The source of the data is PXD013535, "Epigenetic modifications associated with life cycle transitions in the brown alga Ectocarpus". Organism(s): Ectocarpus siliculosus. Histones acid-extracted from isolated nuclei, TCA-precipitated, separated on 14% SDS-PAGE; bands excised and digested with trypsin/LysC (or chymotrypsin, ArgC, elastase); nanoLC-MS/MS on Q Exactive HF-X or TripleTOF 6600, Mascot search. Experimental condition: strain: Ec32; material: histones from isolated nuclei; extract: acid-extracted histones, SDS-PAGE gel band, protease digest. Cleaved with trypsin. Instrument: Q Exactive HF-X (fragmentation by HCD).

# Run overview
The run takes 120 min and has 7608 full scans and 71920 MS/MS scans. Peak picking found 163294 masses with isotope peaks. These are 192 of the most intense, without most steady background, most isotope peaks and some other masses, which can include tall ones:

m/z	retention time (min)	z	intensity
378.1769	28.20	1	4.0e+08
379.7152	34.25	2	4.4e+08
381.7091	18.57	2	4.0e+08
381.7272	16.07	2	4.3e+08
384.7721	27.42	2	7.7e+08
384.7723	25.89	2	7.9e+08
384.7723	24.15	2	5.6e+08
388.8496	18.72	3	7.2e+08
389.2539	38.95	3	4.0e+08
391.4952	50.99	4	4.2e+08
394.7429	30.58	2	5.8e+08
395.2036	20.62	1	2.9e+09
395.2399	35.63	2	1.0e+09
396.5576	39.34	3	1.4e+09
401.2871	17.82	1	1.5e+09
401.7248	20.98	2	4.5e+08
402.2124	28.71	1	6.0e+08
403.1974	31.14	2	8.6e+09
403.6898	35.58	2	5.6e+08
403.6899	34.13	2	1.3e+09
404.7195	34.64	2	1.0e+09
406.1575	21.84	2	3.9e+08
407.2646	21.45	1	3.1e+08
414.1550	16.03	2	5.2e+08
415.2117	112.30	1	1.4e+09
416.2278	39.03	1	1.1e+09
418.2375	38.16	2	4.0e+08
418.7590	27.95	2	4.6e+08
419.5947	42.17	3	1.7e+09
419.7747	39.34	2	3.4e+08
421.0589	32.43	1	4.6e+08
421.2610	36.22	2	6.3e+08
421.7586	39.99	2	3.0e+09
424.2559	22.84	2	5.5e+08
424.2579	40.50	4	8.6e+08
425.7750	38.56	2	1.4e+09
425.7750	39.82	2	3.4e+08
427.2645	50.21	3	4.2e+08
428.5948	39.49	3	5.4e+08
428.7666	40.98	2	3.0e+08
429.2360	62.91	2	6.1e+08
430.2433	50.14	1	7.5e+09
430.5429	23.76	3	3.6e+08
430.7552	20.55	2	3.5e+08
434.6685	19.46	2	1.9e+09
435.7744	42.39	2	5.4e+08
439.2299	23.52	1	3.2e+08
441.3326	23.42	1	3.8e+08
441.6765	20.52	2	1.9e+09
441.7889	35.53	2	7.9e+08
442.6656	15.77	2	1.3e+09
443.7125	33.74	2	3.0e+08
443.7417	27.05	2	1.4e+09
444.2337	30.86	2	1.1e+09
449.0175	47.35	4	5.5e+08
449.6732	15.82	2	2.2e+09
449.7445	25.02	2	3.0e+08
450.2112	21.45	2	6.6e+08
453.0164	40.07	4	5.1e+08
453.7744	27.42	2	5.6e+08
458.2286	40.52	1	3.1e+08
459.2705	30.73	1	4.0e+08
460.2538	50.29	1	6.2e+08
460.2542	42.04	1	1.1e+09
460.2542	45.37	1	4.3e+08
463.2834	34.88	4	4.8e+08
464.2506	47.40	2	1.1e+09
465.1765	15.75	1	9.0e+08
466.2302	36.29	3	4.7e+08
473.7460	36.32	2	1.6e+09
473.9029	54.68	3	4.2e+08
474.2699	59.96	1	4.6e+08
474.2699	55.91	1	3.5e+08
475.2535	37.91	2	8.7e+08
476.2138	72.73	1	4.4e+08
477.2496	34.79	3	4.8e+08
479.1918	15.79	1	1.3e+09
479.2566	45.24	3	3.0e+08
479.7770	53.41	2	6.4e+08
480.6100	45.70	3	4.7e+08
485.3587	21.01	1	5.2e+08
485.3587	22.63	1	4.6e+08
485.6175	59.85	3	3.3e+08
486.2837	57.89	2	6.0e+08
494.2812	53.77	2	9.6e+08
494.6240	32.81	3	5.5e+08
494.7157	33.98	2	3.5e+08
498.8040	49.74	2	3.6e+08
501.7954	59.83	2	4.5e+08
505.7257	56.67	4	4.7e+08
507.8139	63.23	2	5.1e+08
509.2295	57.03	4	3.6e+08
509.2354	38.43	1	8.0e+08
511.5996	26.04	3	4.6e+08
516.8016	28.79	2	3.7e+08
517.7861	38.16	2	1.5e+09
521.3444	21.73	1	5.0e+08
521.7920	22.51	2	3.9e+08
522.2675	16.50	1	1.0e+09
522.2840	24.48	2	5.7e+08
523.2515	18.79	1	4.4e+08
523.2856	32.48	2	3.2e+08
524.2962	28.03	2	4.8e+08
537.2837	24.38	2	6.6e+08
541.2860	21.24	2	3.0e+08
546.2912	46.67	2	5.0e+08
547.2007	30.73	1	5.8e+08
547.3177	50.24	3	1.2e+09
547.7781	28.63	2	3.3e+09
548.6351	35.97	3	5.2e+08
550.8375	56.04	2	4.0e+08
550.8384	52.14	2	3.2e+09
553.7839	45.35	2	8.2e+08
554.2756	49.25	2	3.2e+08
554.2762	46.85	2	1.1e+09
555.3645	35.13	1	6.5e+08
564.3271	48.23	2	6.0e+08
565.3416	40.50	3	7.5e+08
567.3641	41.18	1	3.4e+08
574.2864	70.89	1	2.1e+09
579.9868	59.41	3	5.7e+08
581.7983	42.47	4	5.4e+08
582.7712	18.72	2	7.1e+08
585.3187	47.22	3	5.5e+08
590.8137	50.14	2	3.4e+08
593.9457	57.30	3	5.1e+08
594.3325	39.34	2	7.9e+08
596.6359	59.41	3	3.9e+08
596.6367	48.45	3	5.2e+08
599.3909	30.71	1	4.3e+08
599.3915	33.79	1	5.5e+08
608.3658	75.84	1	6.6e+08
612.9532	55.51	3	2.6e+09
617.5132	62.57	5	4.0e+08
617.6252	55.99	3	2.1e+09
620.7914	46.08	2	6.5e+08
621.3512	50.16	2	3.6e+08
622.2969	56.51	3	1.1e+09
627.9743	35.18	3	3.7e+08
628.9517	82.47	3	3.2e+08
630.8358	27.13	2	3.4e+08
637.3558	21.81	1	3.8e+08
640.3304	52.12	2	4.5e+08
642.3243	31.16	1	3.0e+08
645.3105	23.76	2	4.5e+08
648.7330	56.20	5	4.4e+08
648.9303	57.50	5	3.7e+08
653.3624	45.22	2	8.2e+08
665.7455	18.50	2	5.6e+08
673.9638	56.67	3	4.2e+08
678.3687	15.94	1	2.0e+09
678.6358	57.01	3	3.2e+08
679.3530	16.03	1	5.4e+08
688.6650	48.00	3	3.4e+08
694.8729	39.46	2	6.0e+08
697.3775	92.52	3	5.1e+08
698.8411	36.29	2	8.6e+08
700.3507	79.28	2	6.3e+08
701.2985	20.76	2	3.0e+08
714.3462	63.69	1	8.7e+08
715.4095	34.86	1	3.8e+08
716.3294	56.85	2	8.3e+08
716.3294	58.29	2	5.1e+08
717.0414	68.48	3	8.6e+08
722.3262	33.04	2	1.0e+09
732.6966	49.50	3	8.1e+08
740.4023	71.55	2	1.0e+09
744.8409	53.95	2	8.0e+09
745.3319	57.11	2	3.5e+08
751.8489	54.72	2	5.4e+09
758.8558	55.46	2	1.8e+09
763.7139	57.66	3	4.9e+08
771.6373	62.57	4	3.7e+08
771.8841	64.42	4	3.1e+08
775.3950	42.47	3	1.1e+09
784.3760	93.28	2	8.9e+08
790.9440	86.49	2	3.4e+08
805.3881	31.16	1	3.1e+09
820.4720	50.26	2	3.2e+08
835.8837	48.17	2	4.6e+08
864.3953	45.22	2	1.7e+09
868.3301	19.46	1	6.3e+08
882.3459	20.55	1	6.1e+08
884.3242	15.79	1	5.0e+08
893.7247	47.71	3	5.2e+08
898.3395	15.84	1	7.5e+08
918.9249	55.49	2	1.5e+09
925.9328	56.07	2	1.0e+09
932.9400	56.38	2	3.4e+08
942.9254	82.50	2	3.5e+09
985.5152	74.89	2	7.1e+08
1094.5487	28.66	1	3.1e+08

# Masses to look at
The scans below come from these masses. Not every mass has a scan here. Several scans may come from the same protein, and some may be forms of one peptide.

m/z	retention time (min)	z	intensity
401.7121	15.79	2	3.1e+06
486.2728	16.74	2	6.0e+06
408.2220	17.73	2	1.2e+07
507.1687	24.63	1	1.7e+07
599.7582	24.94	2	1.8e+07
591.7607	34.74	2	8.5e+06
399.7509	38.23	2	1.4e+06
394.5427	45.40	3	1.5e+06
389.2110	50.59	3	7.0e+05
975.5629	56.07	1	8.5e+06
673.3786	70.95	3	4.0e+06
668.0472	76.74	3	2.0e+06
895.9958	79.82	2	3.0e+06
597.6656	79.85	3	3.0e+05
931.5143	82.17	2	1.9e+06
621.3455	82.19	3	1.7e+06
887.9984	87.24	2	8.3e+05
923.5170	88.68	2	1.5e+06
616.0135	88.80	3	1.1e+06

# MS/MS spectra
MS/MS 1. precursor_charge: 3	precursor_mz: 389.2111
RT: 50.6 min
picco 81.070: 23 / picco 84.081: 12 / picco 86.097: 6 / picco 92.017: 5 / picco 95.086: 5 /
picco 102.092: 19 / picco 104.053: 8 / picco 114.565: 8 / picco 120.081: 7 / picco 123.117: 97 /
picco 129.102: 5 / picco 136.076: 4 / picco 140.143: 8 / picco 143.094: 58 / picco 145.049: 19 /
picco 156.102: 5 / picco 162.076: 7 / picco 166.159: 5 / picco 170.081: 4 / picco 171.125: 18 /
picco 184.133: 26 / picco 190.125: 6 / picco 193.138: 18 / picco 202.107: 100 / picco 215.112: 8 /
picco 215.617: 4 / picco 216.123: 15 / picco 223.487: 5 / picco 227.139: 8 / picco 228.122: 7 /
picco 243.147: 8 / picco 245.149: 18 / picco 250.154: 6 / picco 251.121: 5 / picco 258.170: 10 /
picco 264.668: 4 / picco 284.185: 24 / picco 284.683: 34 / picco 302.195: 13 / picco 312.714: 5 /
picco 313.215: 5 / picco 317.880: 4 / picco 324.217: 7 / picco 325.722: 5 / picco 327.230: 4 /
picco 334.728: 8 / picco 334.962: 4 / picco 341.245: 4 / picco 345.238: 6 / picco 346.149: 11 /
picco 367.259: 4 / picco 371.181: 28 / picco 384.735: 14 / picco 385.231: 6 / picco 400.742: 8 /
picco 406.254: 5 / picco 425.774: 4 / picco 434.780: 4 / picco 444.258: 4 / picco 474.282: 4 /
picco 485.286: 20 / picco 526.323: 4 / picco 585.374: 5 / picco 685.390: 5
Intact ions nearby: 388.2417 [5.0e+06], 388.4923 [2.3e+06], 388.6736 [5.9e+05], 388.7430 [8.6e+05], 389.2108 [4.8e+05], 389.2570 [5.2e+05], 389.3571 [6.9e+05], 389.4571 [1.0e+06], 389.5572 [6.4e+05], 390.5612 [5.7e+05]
Top candidate: MFSPTKIWR
Probability: 0.90
Protein: Large ribosomal subunit protein uL4 C-terminal domain-containing protein (Esi_0454_0002, D7G1N6)
Assignments: 84.081 immonium K-NH3, 86.097 immonium L/I, 104.053 immonium M, 120.081 immonium F, 251.121 a2+, 400.742 y6++, 444.258 y7++, 474.282 y3+

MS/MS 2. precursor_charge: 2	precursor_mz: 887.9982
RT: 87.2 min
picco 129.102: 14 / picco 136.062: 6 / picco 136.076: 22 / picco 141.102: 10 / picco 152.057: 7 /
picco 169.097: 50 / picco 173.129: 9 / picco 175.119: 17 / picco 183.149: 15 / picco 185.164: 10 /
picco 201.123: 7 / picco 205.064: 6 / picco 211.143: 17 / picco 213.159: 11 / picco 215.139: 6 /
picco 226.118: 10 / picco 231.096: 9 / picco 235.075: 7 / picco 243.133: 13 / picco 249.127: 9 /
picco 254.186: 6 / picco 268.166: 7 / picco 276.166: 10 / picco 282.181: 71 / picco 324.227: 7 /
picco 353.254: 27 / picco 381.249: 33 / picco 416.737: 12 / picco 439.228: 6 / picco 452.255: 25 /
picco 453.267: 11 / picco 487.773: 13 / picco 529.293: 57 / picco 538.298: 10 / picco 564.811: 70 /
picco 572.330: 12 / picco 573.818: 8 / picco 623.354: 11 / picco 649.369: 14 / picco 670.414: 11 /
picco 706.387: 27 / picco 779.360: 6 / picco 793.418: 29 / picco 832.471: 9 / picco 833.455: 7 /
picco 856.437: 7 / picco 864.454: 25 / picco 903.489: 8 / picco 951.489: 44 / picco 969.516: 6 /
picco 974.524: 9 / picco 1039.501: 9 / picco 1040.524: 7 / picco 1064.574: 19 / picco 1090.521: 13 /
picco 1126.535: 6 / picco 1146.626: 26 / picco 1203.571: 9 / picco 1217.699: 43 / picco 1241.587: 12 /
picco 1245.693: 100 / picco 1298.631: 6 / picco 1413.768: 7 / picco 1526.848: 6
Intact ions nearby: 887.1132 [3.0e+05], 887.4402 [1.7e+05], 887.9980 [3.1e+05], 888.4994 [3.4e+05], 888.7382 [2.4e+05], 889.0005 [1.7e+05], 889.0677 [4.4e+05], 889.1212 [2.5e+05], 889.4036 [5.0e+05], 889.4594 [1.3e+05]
Top candidate: RYAVASALAATAVPALVM
Probability: 0.75
Protein: Large ribosomal subunit protein uL4 C-terminal domain-containing protein (Esi_0454_0002, D7G1N6), if the peptide is right
Assignments: 136.076 immonium Y, 249.127 y2+, 268.166 int. AVP, 282.181 int. PAL, 381.249 int. VPAL, 452.255 b9++, 487.773 b10++, 529.293 b11-H2O++, 538.298 b11++, 564.811 b12-H2O++, 573.818 b12++, 623.354 b13++, 832.471 b8+, 903.489 b9+, 974.524 b10+, 1146.626 b12+, 1217.699 a13+, 1245.693 b13+, 1413.768 b15+, 1526.848 b16+

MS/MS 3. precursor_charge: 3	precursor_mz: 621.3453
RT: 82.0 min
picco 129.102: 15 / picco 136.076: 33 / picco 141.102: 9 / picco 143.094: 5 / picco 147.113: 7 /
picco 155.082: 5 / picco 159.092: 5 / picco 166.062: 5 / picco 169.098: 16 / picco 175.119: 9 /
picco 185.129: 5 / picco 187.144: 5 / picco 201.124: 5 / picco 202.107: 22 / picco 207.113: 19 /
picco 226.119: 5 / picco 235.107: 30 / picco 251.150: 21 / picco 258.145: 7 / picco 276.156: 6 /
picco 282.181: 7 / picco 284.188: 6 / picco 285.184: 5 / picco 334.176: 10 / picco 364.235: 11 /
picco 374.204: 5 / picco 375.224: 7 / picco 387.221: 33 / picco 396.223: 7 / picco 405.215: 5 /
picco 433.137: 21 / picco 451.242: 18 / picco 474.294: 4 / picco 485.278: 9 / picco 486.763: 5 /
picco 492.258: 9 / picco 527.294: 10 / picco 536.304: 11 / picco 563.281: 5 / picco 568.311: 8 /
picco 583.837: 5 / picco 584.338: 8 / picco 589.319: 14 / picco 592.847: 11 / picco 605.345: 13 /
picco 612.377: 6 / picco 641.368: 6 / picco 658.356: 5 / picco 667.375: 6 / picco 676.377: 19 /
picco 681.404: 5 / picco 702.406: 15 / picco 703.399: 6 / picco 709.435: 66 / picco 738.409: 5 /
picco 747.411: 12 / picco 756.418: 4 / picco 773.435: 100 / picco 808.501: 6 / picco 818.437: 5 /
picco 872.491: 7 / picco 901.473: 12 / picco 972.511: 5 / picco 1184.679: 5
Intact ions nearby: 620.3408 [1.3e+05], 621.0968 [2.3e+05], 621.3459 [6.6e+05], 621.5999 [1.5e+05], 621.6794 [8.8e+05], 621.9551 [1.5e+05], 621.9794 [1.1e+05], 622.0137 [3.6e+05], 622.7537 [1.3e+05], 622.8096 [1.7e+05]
Top candidate: YAVASALAATAVPALVM(ox)AR
Probability: 0.99
Protein: Large ribosomal subunit protein uL4 C-terminal domain-containing protein (Esi_0454_0002, D7G1N6)
Assignments: 136.076 immonium Y, 141.102 int. PA-CO, 169.098 int. PA, 175.119 y1+, 185.129 int. AL, 207.113 a2+, 235.107 b2+, 258.145 int. VAS, 282.181 int. PAL, 334.176 b3+, 387.221 y7++, 405.215 b4+, 492.258 y4+, 563.281 b6+, 605.345 y5+, 641.368 y13-H2O++, 658.356 b7-H2O+, 676.377 b7+, 709.435 y7-CH4SO+, 747.411 b8+, 756.418 y7-NH3+, 773.435 y7+, 808.501 y8-CH4SO+, 818.437 b9+, 872.491 y8+, 901.473 b10-H2O+, 972.511 b11-H2O+

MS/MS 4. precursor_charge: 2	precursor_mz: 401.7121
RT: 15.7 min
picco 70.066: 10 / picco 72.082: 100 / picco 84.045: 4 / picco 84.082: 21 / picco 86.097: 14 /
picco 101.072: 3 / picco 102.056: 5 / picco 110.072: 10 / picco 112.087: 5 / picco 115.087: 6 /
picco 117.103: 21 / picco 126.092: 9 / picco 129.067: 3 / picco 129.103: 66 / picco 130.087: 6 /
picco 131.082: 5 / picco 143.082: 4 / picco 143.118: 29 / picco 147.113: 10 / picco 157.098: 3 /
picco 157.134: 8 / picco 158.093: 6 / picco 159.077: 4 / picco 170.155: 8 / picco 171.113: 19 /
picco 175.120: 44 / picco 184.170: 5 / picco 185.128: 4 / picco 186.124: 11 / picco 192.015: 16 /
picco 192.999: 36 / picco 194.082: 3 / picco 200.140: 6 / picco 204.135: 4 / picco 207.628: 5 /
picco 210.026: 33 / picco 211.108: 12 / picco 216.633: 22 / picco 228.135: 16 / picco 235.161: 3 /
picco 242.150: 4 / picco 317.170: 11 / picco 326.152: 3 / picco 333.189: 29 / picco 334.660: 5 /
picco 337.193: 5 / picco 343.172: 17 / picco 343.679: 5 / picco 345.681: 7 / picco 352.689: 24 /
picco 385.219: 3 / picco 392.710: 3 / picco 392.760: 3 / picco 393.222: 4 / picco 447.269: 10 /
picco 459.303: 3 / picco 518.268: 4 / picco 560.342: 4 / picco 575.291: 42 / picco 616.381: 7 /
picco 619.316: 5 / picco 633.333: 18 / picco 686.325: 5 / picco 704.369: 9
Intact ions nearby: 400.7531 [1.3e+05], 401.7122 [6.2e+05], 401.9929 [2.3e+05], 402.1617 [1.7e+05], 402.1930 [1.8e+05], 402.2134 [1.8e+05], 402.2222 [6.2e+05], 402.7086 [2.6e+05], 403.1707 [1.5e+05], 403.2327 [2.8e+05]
Top candidate: VQGGGTQR
Probability: 0.35
Protein: Large ribosomal subunit protein uL4 C-terminal domain-containing protein (Esi_0454_0002, D7G1N6), if the peptide is right
Assignments: 72.082 immonium V, 84.045 immonium Q-NH3, 101.072 immonium Q, 112.087 immonium R-NH3, 158.093 y1-NH3+, 175.120 y1+, 200.140 a2+, 211.108 b2-NH3+, 228.135 b2+, 343.172 y7-H2O++, 392.710 p-H2O++, 518.268 y5+, 575.291 y6+, 686.325 y7-NH3+

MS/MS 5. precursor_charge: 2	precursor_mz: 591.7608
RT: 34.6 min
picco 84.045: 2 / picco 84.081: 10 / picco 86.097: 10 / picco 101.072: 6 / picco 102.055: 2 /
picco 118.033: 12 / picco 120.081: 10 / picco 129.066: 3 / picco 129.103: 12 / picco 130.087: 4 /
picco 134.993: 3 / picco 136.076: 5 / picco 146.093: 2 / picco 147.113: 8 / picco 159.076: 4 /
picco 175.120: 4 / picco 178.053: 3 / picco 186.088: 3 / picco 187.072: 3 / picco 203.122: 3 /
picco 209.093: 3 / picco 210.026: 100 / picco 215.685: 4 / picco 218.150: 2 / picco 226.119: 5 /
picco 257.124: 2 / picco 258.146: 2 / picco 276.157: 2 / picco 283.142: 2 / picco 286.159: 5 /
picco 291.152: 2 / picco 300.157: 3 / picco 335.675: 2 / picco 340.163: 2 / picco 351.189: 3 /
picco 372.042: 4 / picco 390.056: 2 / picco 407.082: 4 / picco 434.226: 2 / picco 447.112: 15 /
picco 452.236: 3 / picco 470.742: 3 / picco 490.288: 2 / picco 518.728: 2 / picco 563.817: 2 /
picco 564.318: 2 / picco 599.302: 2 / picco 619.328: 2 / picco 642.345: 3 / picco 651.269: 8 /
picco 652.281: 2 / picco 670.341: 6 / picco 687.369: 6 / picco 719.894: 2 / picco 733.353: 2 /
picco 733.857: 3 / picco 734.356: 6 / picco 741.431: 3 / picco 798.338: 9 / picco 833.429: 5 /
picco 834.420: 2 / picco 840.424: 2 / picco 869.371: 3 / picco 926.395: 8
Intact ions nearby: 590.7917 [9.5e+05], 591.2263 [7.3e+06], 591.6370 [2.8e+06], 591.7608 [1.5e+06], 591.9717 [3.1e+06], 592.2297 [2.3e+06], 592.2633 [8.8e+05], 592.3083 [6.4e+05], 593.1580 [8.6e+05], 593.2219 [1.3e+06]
Top candidate: AGQGAFGNMC(cam)R(me)
Probability: 0.90
Protein: Large ribosomal subunit protein uL4 C-terminal domain-containing protein (Esi_0454_0002, D7G1N6)
Assignments: 84.045 immonium Q-NH3, 101.072 a2+, 120.081 immonium F, 129.066 b2+, 257.124 b3+, 651.269 y5+, 798.338 y6+, 869.371 y7+, 926.395 y8+

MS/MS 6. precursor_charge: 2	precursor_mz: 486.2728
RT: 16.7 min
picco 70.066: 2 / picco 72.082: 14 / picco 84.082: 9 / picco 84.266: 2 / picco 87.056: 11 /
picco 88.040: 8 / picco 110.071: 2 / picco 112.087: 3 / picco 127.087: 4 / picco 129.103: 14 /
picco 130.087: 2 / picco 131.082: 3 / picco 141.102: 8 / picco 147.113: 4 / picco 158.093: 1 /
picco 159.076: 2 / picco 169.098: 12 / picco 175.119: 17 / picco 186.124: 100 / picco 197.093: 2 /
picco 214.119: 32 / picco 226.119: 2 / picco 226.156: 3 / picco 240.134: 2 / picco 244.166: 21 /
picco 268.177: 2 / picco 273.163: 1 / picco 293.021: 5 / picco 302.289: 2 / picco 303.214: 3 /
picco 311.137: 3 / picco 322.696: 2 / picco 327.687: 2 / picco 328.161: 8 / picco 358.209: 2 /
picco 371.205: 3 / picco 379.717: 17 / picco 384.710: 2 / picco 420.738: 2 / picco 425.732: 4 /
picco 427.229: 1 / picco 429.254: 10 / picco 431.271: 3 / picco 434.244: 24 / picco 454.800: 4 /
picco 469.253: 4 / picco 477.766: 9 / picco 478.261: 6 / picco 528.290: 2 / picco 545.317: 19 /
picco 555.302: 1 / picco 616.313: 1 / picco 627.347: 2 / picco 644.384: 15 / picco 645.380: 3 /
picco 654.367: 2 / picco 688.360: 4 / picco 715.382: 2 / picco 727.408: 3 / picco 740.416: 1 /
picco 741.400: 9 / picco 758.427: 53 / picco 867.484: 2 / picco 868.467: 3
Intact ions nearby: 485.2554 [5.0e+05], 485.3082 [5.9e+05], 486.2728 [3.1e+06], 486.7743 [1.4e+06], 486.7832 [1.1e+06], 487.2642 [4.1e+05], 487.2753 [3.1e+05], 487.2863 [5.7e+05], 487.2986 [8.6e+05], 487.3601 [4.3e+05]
Top candidate: NVNVNQKR
Probability: 0.99
Protein: Large ribosomal subunit protein uL4 C-terminal domain-containing protein (Esi_0454_0002, D7G1N6)
Assignments: 72.082 immonium V, 84.082 immonium K-NH3, 87.056 a1+, 112.087 immonium R-NH3, 158.093 y1-NH3+, 175.119 y1+, 186.124 a2+, 197.093 b2-NH3+, 214.119 b2+, 273.163 y4++, 303.214 y2+, 311.137 b3-NH3+, 322.696 y5++, 328.161 b3+, 371.205 y6-NH3++, 379.717 y6++, 420.738 y7-NH3++, 427.229 b4+, 429.254 y7++, 431.271 y3+, 477.766 p-NH3++, 528.290 y4-NH3+, 545.317 y4+, 644.384 y5+, 741.400 y6-NH3+, 758.427 y6+

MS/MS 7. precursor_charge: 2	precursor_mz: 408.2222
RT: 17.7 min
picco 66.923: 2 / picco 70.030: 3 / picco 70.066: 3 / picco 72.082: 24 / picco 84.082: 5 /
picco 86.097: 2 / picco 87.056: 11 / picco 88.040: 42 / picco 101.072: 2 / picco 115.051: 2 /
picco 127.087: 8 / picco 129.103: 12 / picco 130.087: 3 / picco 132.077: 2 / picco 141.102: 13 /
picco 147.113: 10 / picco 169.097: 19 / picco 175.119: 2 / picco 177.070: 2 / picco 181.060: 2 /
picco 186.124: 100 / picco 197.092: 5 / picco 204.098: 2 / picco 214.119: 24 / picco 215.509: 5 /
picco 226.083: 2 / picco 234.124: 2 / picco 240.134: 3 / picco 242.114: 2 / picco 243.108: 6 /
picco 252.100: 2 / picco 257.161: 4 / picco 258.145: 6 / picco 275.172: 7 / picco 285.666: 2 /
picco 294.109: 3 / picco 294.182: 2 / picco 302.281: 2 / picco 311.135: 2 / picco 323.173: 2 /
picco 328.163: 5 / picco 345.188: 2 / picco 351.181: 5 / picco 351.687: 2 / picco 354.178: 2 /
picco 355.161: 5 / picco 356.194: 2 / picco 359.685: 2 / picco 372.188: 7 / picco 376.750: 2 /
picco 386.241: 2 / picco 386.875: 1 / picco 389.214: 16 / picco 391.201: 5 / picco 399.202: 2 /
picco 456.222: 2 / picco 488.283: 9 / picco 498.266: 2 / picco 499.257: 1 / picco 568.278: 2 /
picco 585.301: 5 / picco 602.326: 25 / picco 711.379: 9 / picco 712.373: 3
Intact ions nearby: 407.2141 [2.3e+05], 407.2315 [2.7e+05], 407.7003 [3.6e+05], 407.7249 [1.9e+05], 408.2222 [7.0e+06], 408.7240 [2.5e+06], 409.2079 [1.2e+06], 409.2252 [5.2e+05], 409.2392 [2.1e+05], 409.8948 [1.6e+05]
Against scan 6, this peptide measures about 156.10 Da lighter. Recurring here: that scan's b2+ and b3+. Shifted by that mass: that scan's y2+ to 147.113 (y1+ here), y3+ to 275.172 (y2+ here), y4+ to 389.214 (y3+ here), y5+ to 488.283 (y4+ here), y6+ to 602.326 (y5+ here).
Top candidate: NVNVNQK
Probability: 0.99
Protein: Large ribosomal subunit protein uL4 C-terminal domain-containing protein (Esi_0454_0002, D7G1N6)
Assignments: 72.082 immonium V, 84.082 immonium K-NH3, 87.056 a1+, 101.072 immonium Q, 129.103 y1-H2O+, 130.087 y1-NH3+, 147.113 y1+, 186.124 a2+, 197.092 b2-NH3+, 214.119 b2+, 243.108 int. NQ, 257.161 y2-H2O+, 258.145 y2-NH3+, 275.172 y2+, 311.135 b3-NH3+, 328.163 b3+, 372.188 y3-NH3+, 389.214 y3+, 456.222 int. NVNQ, 488.283 y4+, 585.301 y5-NH3+, 602.326 y5+

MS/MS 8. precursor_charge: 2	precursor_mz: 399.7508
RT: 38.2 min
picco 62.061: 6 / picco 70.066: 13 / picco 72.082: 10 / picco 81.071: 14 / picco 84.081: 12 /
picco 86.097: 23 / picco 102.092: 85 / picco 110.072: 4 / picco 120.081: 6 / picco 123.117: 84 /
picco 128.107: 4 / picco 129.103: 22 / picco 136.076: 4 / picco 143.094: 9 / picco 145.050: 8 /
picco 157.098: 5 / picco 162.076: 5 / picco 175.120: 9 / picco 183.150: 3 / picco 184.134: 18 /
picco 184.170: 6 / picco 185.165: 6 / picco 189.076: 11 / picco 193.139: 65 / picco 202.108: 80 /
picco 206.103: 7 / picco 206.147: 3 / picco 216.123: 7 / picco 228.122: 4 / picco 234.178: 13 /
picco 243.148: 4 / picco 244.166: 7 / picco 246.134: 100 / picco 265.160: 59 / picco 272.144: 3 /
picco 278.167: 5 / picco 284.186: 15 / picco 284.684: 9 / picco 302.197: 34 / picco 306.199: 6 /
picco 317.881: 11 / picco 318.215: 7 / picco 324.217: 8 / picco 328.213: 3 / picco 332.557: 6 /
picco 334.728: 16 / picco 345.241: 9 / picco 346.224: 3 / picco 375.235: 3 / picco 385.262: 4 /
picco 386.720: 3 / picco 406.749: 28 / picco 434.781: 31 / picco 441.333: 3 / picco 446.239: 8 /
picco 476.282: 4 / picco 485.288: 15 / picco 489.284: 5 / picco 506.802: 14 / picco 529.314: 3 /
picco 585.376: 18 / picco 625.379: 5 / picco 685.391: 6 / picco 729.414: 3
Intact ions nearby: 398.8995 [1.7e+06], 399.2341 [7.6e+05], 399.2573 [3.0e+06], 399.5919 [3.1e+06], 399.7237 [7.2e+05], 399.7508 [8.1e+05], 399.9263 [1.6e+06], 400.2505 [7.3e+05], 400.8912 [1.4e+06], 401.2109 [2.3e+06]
Top candidate: AVSRIPR
Probability: 0.70
Protein: Large ribosomal subunit protein uL4 C-terminal domain-containing protein (Esi_0454_0002, D7G1N6), if the peptide is right
Assignments: 70.066 immonium P, 72.082 immonium V, 86.097 immonium L/I, 175.120 y1+, 385.262 y3+

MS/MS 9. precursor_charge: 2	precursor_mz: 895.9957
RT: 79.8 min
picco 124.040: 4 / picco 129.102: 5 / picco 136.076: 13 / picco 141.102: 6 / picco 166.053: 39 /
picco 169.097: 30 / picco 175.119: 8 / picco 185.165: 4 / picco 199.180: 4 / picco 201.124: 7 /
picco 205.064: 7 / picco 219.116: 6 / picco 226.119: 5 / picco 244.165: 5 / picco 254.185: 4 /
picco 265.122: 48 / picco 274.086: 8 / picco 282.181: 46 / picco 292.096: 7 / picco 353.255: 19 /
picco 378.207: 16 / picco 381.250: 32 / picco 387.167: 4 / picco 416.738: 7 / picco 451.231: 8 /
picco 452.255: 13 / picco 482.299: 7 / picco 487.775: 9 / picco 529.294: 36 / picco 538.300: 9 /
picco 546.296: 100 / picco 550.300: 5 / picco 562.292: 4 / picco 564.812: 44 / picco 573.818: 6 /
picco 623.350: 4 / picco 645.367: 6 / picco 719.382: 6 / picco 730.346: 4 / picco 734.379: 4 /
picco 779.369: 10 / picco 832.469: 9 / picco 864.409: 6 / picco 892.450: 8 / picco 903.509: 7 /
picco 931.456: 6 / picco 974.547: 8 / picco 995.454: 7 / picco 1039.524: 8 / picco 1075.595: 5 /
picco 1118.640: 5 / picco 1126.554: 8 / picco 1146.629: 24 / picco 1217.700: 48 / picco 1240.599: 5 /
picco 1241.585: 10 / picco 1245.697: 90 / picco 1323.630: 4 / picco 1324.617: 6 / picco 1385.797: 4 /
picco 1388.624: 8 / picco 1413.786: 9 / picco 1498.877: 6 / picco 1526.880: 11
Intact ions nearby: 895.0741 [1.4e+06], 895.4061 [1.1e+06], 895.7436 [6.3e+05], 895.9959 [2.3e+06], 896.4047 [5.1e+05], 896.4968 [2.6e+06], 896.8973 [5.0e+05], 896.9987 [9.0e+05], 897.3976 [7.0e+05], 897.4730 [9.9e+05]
Top candidate: RYAVASALAATAVPALVM(ox)
Probability: 0.99
Protein: Large ribosomal subunit protein uL4 C-terminal domain-containing protein (Esi_0454_0002, D7G1N6)
Assignments: 136.076 immonium Y, 141.102 int. PA-CO, 166.053 y1+, 169.097 int. PA, 201.124 y2-CH4SO+, 265.122 y2+, 282.181 int. PAL, 378.207 y3+, 381.250 int. VPAL, 452.255 b9++, 482.299 y5-CH4SO+, 487.775 b10++, 529.294 b11-H2O++, 538.300 b11++, 546.296 y5+, 564.812 b12-H2O++, 573.818 b12++, 623.350 b13++, 645.367 y6+, 719.382 b7+, 832.469 b8+, 903.509 b9+, 974.547 b10+, 1075.595 b11+, 1118.640 a12+, 1146.629 b12+, 1217.700 a13+, 1245.697 b13+, 1385.797 a15+, 1413.786 b15+, 1498.877 a16+, 1526.880 b16+

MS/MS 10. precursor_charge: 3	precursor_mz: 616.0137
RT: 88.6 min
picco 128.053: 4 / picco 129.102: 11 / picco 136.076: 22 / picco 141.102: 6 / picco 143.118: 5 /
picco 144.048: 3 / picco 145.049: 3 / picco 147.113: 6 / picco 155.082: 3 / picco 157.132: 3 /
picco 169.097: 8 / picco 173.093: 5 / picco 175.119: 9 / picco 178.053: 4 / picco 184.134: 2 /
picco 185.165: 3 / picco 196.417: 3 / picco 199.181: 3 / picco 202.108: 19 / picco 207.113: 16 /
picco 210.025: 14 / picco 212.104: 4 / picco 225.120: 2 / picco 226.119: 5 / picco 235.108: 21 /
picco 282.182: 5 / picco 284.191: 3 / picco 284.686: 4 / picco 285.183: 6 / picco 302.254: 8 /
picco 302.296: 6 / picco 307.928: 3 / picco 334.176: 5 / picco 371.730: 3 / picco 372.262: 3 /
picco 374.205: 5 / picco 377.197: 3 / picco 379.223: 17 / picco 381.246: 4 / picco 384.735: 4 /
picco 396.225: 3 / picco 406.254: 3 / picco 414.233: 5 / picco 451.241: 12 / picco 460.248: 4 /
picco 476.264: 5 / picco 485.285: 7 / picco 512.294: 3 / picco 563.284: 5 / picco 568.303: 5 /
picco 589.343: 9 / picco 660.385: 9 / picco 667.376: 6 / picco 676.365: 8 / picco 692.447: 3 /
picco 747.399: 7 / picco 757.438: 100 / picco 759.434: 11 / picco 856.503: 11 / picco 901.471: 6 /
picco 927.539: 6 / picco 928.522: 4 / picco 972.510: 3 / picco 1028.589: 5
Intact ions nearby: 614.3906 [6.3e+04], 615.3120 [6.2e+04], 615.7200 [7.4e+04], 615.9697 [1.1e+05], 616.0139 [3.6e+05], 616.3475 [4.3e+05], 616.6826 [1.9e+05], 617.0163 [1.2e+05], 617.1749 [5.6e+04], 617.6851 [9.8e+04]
Relative to scan 3, the neutral mass is about 15.99 Da lighter. The peaks in common include scan 3's b2+, b3+, b6+, b7+, b8+ and y1+. Shifted by that mass, divided by the ion's charge: scan 3's y4+ to 476.264, y5+ to 589.343, y7+ to 757.438, y7++ to 379.223, y8+ to 856.503.
Top candidate: YAVASALAATAVPALVMAR
Probability: 0.99
Protein: Large ribosomal subunit protein uL4 C-terminal domain-containing protein (Esi_0454_0002, D7G1N6)
Assignments: 136.076 immonium Y, 141.102 int. PA-CO, 155.082 int. AT-H2O, 169.097 int. PA, 173.093 int. AT, 175.119 y1+, 207.113 a2+, 235.108 b2+, 282.182 int. PAL, 334.176 b3+, 377.197 y3+, 379.223 y7++, 381.246 int. VPAL, 476.264 y4+, 563.284 b6+, 589.343 y5+, 660.385 y6+, 676.365 b7+, 747.399 b8+, 757.438 y7+, 856.503 y8+, 901.471 b10-H2O+, 927.539 y9+, 972.510 b11-H2O+, 1028.589 y10+

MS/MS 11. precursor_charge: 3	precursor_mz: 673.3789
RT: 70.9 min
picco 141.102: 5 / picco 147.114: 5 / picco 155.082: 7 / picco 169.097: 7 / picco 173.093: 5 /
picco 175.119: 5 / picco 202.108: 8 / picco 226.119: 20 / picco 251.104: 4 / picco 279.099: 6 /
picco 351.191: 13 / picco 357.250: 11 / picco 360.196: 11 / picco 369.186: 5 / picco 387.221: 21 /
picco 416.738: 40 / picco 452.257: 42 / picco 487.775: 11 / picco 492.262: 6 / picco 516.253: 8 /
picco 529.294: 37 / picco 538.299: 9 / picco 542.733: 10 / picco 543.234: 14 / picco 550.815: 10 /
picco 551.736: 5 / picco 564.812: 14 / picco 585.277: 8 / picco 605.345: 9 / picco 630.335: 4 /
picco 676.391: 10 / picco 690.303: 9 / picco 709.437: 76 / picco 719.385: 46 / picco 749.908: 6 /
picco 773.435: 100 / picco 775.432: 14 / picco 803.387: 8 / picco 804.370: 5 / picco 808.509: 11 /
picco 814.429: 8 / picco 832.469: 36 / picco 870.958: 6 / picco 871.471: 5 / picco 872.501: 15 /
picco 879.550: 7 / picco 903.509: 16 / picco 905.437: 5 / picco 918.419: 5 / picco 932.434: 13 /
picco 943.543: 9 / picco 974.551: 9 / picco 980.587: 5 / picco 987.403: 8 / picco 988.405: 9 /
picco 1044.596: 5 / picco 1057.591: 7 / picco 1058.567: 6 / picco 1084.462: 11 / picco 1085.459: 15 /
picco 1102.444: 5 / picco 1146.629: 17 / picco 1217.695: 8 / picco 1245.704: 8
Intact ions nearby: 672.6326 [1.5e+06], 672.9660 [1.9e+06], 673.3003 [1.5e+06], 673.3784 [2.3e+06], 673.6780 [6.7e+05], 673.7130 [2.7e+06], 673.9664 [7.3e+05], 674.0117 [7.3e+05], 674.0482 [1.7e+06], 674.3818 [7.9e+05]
Compared with scan 3, this peptide measures about 156.10 Da heavier. Shared peaks include scan 3's y1+, y4+, y5+, y7+, y7++ and y8+. Moved by the same mass: that scan's b6+ to 719.385 (b7+ here), b7+ to 832.469 (b8+ here), b8+ to 903.509 (b9+ here), b9+ to 974.551 (b10+ here).
Top candidate: RYAVASALAATAVPALVM(ox)AR
Probability: 0.99
Protein: Large ribosomal subunit protein uL4 C-terminal domain-containing protein (Esi_0454_0002, D7G1N6)
Assignments: 141.102 int. PA-CO, 155.082 int. AT-H2O, 169.097 int. PA, 173.093 int. AT, 175.119 y1+, 351.191 b7-H2O++, 360.196 b7++, 387.221 y7++, 416.738 b8++, 452.257 b9++, 487.775 b10++, 492.262 y4+, 529.294 b11-H2O++, 538.299 b11++, 564.812 b12-H2O++, 605.345 y5+, 630.335 b6-H2O+, 709.437 y7-CH4SO+, 719.385 b7+, 773.435 y7+, 808.509 y8-CH4SO+, 832.469 b8+, 872.501 y8+, 903.509 b9+, 943.543 y9+, 974.551 b10+, 980.587 y10-CH4SO+, 1044.596 y10+, 1058.567 b11-NH3+, 1146.629 b12+, 1217.695 a13+, 1245.704 b13+

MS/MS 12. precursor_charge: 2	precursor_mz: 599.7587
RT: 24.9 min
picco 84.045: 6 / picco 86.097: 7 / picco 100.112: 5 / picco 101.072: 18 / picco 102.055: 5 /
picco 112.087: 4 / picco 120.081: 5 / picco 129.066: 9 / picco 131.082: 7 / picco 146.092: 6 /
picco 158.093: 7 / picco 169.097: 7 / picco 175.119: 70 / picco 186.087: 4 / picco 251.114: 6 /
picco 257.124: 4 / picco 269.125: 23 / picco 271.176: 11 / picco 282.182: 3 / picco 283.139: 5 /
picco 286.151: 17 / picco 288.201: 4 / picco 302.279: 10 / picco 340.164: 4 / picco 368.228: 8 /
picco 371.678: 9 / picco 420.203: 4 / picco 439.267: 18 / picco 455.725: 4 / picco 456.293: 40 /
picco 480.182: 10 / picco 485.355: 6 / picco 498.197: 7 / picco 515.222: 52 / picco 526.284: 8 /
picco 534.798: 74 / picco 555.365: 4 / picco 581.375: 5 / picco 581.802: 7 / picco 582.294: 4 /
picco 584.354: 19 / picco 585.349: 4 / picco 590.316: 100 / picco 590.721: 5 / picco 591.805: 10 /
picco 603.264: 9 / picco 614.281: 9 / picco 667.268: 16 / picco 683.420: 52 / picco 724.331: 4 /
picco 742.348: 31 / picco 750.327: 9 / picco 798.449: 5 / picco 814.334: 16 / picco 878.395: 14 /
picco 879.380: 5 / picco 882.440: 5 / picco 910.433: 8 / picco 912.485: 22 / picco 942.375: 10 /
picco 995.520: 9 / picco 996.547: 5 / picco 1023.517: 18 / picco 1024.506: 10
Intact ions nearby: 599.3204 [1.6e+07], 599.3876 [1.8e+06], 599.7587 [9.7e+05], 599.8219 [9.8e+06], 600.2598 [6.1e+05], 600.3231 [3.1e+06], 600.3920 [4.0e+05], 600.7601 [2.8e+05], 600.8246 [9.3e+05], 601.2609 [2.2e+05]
Top candidate: AGQGAFGNM(ox)C(pam)R
Probability: 0.40
Protein: Large ribosomal subunit protein uL4 C-terminal domain-containing protein (Esi_0454_0002, D7G1N6), if the peptide is right
Assignments: 84.045 immonium Q-NH3, 101.072 a2+, 112.087 immonium R-NH3, 120.081 immonium F, 129.066 b2+, 158.093 y1-NH3+, 175.119 y1+, 257.124 b3+, 515.222 b6-NH3+, 603.264 y5-CH4SO+, 667.268 y5+, 814.334 y6+, 878.395 y8-CH4SO+

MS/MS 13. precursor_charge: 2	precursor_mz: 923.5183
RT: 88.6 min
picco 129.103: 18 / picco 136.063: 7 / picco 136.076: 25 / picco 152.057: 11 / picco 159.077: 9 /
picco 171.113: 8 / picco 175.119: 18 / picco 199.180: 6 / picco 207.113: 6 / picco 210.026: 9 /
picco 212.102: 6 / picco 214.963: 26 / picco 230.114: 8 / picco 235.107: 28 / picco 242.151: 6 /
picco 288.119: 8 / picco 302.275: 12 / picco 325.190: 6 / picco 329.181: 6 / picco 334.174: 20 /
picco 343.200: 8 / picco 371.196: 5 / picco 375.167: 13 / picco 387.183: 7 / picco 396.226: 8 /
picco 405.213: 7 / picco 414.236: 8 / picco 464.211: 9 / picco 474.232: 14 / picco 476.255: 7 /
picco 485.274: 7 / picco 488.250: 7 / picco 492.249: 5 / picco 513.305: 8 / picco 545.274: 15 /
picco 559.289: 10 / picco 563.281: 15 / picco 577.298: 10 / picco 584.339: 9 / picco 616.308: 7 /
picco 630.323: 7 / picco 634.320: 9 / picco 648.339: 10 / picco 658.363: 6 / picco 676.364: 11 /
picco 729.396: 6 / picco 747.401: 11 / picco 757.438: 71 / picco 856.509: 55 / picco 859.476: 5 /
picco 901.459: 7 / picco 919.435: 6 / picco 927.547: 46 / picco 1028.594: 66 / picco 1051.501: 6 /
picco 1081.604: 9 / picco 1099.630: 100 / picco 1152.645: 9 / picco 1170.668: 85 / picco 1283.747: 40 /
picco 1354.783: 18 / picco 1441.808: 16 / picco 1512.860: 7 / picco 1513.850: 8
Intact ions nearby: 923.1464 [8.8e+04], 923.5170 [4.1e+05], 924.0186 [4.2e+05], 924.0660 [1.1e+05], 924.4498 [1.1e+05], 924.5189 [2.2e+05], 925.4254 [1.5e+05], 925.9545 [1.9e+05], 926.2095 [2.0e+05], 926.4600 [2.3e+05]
The same neutral mass as scan 10, in a different charge state and at about the same time. Shared peaks include scan 10's b6+, b7+, b8+, y1+, y7+, y8+, y9+ and y10+.
Top candidate: YAVASALAATAVPALVMAR
Probability: 0.99
Protein: Large ribosomal subunit protein uL4 C-terminal domain-containing protein (Esi_0454_0002, D7G1N6)
Assignments: 136.076 immonium Y, 159.077 int. AS, 171.113 int. AV, 175.119 y1+, 207.113 a2+, 212.102 int. ASA-H2O, 230.114 int. ASA, 235.107 b2+, 242.151 int. AVA, 329.181 int. AVAS, 334.174 b3+, 405.213 b4+, 474.232 b5-H2O+, 492.249 b5+, 545.274 b6-H2O+, 563.281 b6+, 658.363 b7-H2O+, 676.364 b7+, 729.396 b8-H2O+, 747.401 b8+, 757.438 y7+, 856.509 y8+, 927.547 y9+, 1028.594 y10+, 1081.604 y11-H2O+, 1099.630 y11+, 1152.645 y12-H2O+, 1170.668 y12+, 1283.747 y13+, 1354.783 y14+, 1441.808 y15+, 1512.860 y16+

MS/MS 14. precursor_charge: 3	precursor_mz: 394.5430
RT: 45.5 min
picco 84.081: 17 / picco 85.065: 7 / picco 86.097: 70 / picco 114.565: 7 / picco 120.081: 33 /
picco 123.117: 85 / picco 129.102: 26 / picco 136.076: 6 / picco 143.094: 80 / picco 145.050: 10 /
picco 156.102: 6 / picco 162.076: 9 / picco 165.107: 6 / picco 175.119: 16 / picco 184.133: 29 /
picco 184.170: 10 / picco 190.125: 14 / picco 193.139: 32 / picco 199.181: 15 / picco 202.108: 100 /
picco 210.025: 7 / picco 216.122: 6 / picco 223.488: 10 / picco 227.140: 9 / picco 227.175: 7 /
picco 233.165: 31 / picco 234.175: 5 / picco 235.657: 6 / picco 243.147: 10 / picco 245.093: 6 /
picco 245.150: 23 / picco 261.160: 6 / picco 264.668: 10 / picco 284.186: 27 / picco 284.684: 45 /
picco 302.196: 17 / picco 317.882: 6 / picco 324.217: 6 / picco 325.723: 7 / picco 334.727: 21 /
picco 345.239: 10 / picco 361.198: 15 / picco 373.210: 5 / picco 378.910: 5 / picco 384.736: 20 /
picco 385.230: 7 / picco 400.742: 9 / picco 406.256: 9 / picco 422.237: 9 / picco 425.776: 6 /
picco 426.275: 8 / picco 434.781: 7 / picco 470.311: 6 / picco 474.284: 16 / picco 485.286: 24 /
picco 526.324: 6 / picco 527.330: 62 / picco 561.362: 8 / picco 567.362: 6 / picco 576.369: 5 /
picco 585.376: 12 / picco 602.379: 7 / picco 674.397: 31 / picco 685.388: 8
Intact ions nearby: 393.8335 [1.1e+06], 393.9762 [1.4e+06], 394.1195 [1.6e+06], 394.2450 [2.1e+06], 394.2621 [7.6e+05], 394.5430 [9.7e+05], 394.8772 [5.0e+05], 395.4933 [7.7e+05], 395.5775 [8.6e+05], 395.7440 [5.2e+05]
Top candidate: M(ox)FSPTKIWR
Probability: 0.90
Protein: Large ribosomal subunit protein uL4 C-terminal domain-containing protein (Esi_0454_0002, D7G1N6)
Assignments: 84.081 immonium K-NH3, 86.097 immonium L/I, 120.081 immonium F, 175.119 y1+, 361.198 y2+, 373.210 p-CH4SO+++, 400.742 y6++, 474.284 y3+, 602.379 y4+

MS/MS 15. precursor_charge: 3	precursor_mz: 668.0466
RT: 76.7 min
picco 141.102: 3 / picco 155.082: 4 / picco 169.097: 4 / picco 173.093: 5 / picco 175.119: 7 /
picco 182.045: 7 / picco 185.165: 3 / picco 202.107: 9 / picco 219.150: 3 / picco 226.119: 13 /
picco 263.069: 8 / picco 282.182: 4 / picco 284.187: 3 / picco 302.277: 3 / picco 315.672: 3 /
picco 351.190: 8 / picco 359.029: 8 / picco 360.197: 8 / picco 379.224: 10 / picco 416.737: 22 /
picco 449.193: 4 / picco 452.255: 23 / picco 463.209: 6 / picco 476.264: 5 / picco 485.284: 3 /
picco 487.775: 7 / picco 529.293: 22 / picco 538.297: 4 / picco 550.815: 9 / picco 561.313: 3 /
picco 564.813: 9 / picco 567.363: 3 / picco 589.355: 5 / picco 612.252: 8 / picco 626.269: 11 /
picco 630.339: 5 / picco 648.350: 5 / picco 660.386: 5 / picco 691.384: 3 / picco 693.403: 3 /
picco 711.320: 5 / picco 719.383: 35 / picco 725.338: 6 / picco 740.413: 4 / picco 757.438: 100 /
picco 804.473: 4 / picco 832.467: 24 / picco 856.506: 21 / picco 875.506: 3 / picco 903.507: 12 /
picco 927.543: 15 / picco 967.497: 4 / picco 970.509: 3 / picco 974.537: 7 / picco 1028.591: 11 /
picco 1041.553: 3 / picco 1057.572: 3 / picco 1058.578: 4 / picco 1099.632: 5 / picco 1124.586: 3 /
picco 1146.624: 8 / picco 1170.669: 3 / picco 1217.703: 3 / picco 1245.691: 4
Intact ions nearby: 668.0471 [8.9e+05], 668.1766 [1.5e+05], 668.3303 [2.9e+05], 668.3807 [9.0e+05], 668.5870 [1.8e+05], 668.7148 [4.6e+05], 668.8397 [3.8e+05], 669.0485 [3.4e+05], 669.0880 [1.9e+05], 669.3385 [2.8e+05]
Compared with scan 11, this peptide measures about 16.00 Da lighter. Recurring here: that scan's b9+, b9++, b10+, b10++, b11++, b12+, b13+ and y1+. Moved by the same mass, divided by the ion's charge: scan 11's y4+ to 476.264, y5+ to 589.355, y7+ to 757.438, y7++ to 379.224, y8+ to 856.506.
Top candidate: RYAVASALAATAVPALVMAR
Probability: 0.99
Protein: Large ribosomal subunit protein uL4 C-terminal domain-containing protein (Esi_0454_0002, D7G1N6)
Assignments: 141.102 int. PA-CO, 155.082 int. AT-H2O, 169.097 int. PA, 173.093 int. AT, 175.119 y1+, 282.182 int. PAL, 315.672 b6-H2O++, 351.190 b7-H2O++, 360.197 b7++, 379.224 y7++, 416.737 b8++, 452.255 b9++, 476.264 y4+, 487.775 b10++, 529.293 b11-H2O++, 538.297 b11++, 561.313 b5+, 564.813 b12-H2O++, 589.355 y5+, 630.339 b6-H2O+, 648.350 b6+, 660.386 y6+, 691.384 a7+, 719.383 b7+, 740.413 y7-NH3+, 757.438 y7+, 804.473 b17-H2O++, 832.467 b8+, 856.506 y8+, 875.506 a9+, 903.507 b9+, 927.543 y9+, 974.537 b10+, 1028.591 y10+, 1057.572 b11-H2O+, 1058.578 b11-H2O+ M+1, 1099.632 y11+, 1146.624 b12+, 1170.669 y12+, 1217.703 a13+, 1245.691 b13+

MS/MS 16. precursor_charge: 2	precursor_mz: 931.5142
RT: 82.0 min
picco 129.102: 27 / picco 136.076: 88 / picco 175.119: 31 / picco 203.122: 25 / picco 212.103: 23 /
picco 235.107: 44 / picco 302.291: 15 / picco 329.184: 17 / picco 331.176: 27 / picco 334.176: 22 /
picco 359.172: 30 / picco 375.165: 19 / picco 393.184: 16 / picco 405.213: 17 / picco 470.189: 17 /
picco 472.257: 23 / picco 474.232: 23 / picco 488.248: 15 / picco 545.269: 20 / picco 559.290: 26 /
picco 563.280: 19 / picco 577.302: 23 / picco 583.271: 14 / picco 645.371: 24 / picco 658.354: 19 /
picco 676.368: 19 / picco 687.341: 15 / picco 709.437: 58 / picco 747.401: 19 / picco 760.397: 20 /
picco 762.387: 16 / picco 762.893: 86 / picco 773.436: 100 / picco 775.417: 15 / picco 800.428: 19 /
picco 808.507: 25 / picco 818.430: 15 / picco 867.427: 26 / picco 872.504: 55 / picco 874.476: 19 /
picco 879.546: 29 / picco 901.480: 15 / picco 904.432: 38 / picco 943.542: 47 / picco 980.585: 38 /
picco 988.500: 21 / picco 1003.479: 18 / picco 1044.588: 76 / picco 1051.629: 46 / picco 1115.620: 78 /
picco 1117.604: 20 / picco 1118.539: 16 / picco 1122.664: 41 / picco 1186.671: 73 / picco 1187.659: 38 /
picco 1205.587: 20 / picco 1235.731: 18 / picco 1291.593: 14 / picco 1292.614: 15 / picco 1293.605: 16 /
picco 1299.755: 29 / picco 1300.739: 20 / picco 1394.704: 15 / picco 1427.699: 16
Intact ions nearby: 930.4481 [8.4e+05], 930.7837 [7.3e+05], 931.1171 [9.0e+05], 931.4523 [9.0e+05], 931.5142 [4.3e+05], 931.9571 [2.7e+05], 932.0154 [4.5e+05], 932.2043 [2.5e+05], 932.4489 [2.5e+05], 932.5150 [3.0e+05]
Same neutral mass as scan 3, at another charge and at about the same time. Shared peaks include scan 3's b4+, b6+, b7+, b8+, b9+, y1+, y7+ and y8+.
Top candidate: YAVASALAATAVPALVM(ox)AR
Probability: 0.99
Protein: Large ribosomal subunit protein uL4 C-terminal domain-containing protein (Esi_0454_0002, D7G1N6)
Assignments: 136.076 immonium Y, 175.119 y1+, 235.107 b2+, 329.184 int. AVAS, 334.176 b3+, 393.184 y3+, 405.213 b4+, 474.232 b5-H2O+, 545.269 b6-H2O+, 563.280 b6+, 658.354 b7-H2O+, 676.368 b7+, 709.437 y7-CH4SO+, 747.401 b8+, 773.436 y7+, 800.428 b9-H2O+, 808.507 y8-CH4SO+, 818.430 b9+, 872.504 y8+, 879.546 y9-CH4SO+, 901.480 b10-H2O+, 943.542 y9+, 980.585 y10-CH4SO+, 1044.588 y10+, 1051.629 y11-CH4SO+, 1115.620 y11+, 1122.664 y12-CH4SO+, 1186.671 y12+, 1299.755 y13+
Another precursor seems to contribute: PGGFISQLVSTYM(ox)TSSEDLDAEAAKR (3+), giving 212.103 b3+, 359.172 b4+, 472.257 b5+, 559.290 b6+, 645.371 y6+, 760.397 y7+, 988.500 y9+

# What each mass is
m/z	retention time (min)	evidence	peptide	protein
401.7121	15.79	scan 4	VQGGGTQR (only a guess)	Large ribosomal subunit protein uL4 C-terminal domain-containing protein (D7G1N6), if the peptide is right
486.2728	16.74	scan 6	NVNVNQKR	Large ribosomal subunit protein uL4 C-terminal domain-containing protein (D7G1N6)
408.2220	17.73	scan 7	NVNVNQK	Large ribosomal subunit protein uL4 C-terminal domain-containing protein (D7G1N6)
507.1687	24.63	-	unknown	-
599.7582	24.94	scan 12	AGQGAFGNM(ox)C(pam)R (only a guess)	Large ribosomal subunit protein uL4 C-terminal domain-containing protein (D7G1N6), if the peptide is right
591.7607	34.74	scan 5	AGQGAFGNMC(cam)R(me)	Large ribosomal subunit protein uL4 C-terminal domain-containing protein (D7G1N6)
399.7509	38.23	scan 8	AVSRIPR (uncertain)	Large ribosomal subunit protein uL4 C-terminal domain-containing protein (D7G1N6), if the peptide is right
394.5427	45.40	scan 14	M(ox)FSPTKIWR	Large ribosomal subunit protein uL4 C-terminal domain-containing protein (D7G1N6)
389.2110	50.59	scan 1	MFSPTKIWR	Large ribosomal subunit protein uL4 C-terminal domain-containing protein (D7G1N6)
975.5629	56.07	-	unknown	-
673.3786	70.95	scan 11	RYAVASALAATAVPALVM(ox)AR	Large ribosomal subunit protein uL4 C-terminal domain-containing protein (D7G1N6)
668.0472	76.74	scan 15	RYAVASALAATAVPALVMAR	Large ribosomal subunit protein uL4 C-terminal domain-containing protein (D7G1N6)
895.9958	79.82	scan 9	RYAVASALAATAVPALVM(ox)	Large ribosomal subunit protein uL4 C-terminal domain-containing protein (D7G1N6)
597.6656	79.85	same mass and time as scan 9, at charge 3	RYAVASALAATAVPALVM(ox)	Large ribosomal subunit protein uL4 C-terminal domain-containing protein (D7G1N6)
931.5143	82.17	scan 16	YAVASALAATAVPALVM(ox)AR	Large ribosomal subunit protein uL4 C-terminal domain-containing protein (D7G1N6)
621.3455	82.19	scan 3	YAVASALAATAVPALVM(ox)AR	Large ribosomal subunit protein uL4 C-terminal domain-containing protein (D7G1N6)
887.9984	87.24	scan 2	RYAVASALAATAVPALVM (uncertain)	Large ribosomal subunit protein uL4 C-terminal domain-containing protein (D7G1N6), if the peptide is right
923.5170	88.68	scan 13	YAVASALAATAVPALVMAR	Large ribosomal subunit protein uL4 C-terminal domain-containing protein (D7G1N6)
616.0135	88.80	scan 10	YAVASALAATAVPALVMAR	Large ribosomal subunit protein uL4 C-terminal domain-containing protein (D7G1N6)

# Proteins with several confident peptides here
- Scans 1, 3, 5, 6, 7, 9, 10, 11, 13, 14, 15 and 16: 7 peptides of Large ribosomal subunit protein uL4 C-terminal domain-containing protein (Esi_0454_0002, D7G1N6). These scans cover residues 85-95, 99-107 and 112-138 of its 379 residues. Scans 2, 4, 8 and 12 may belong here too.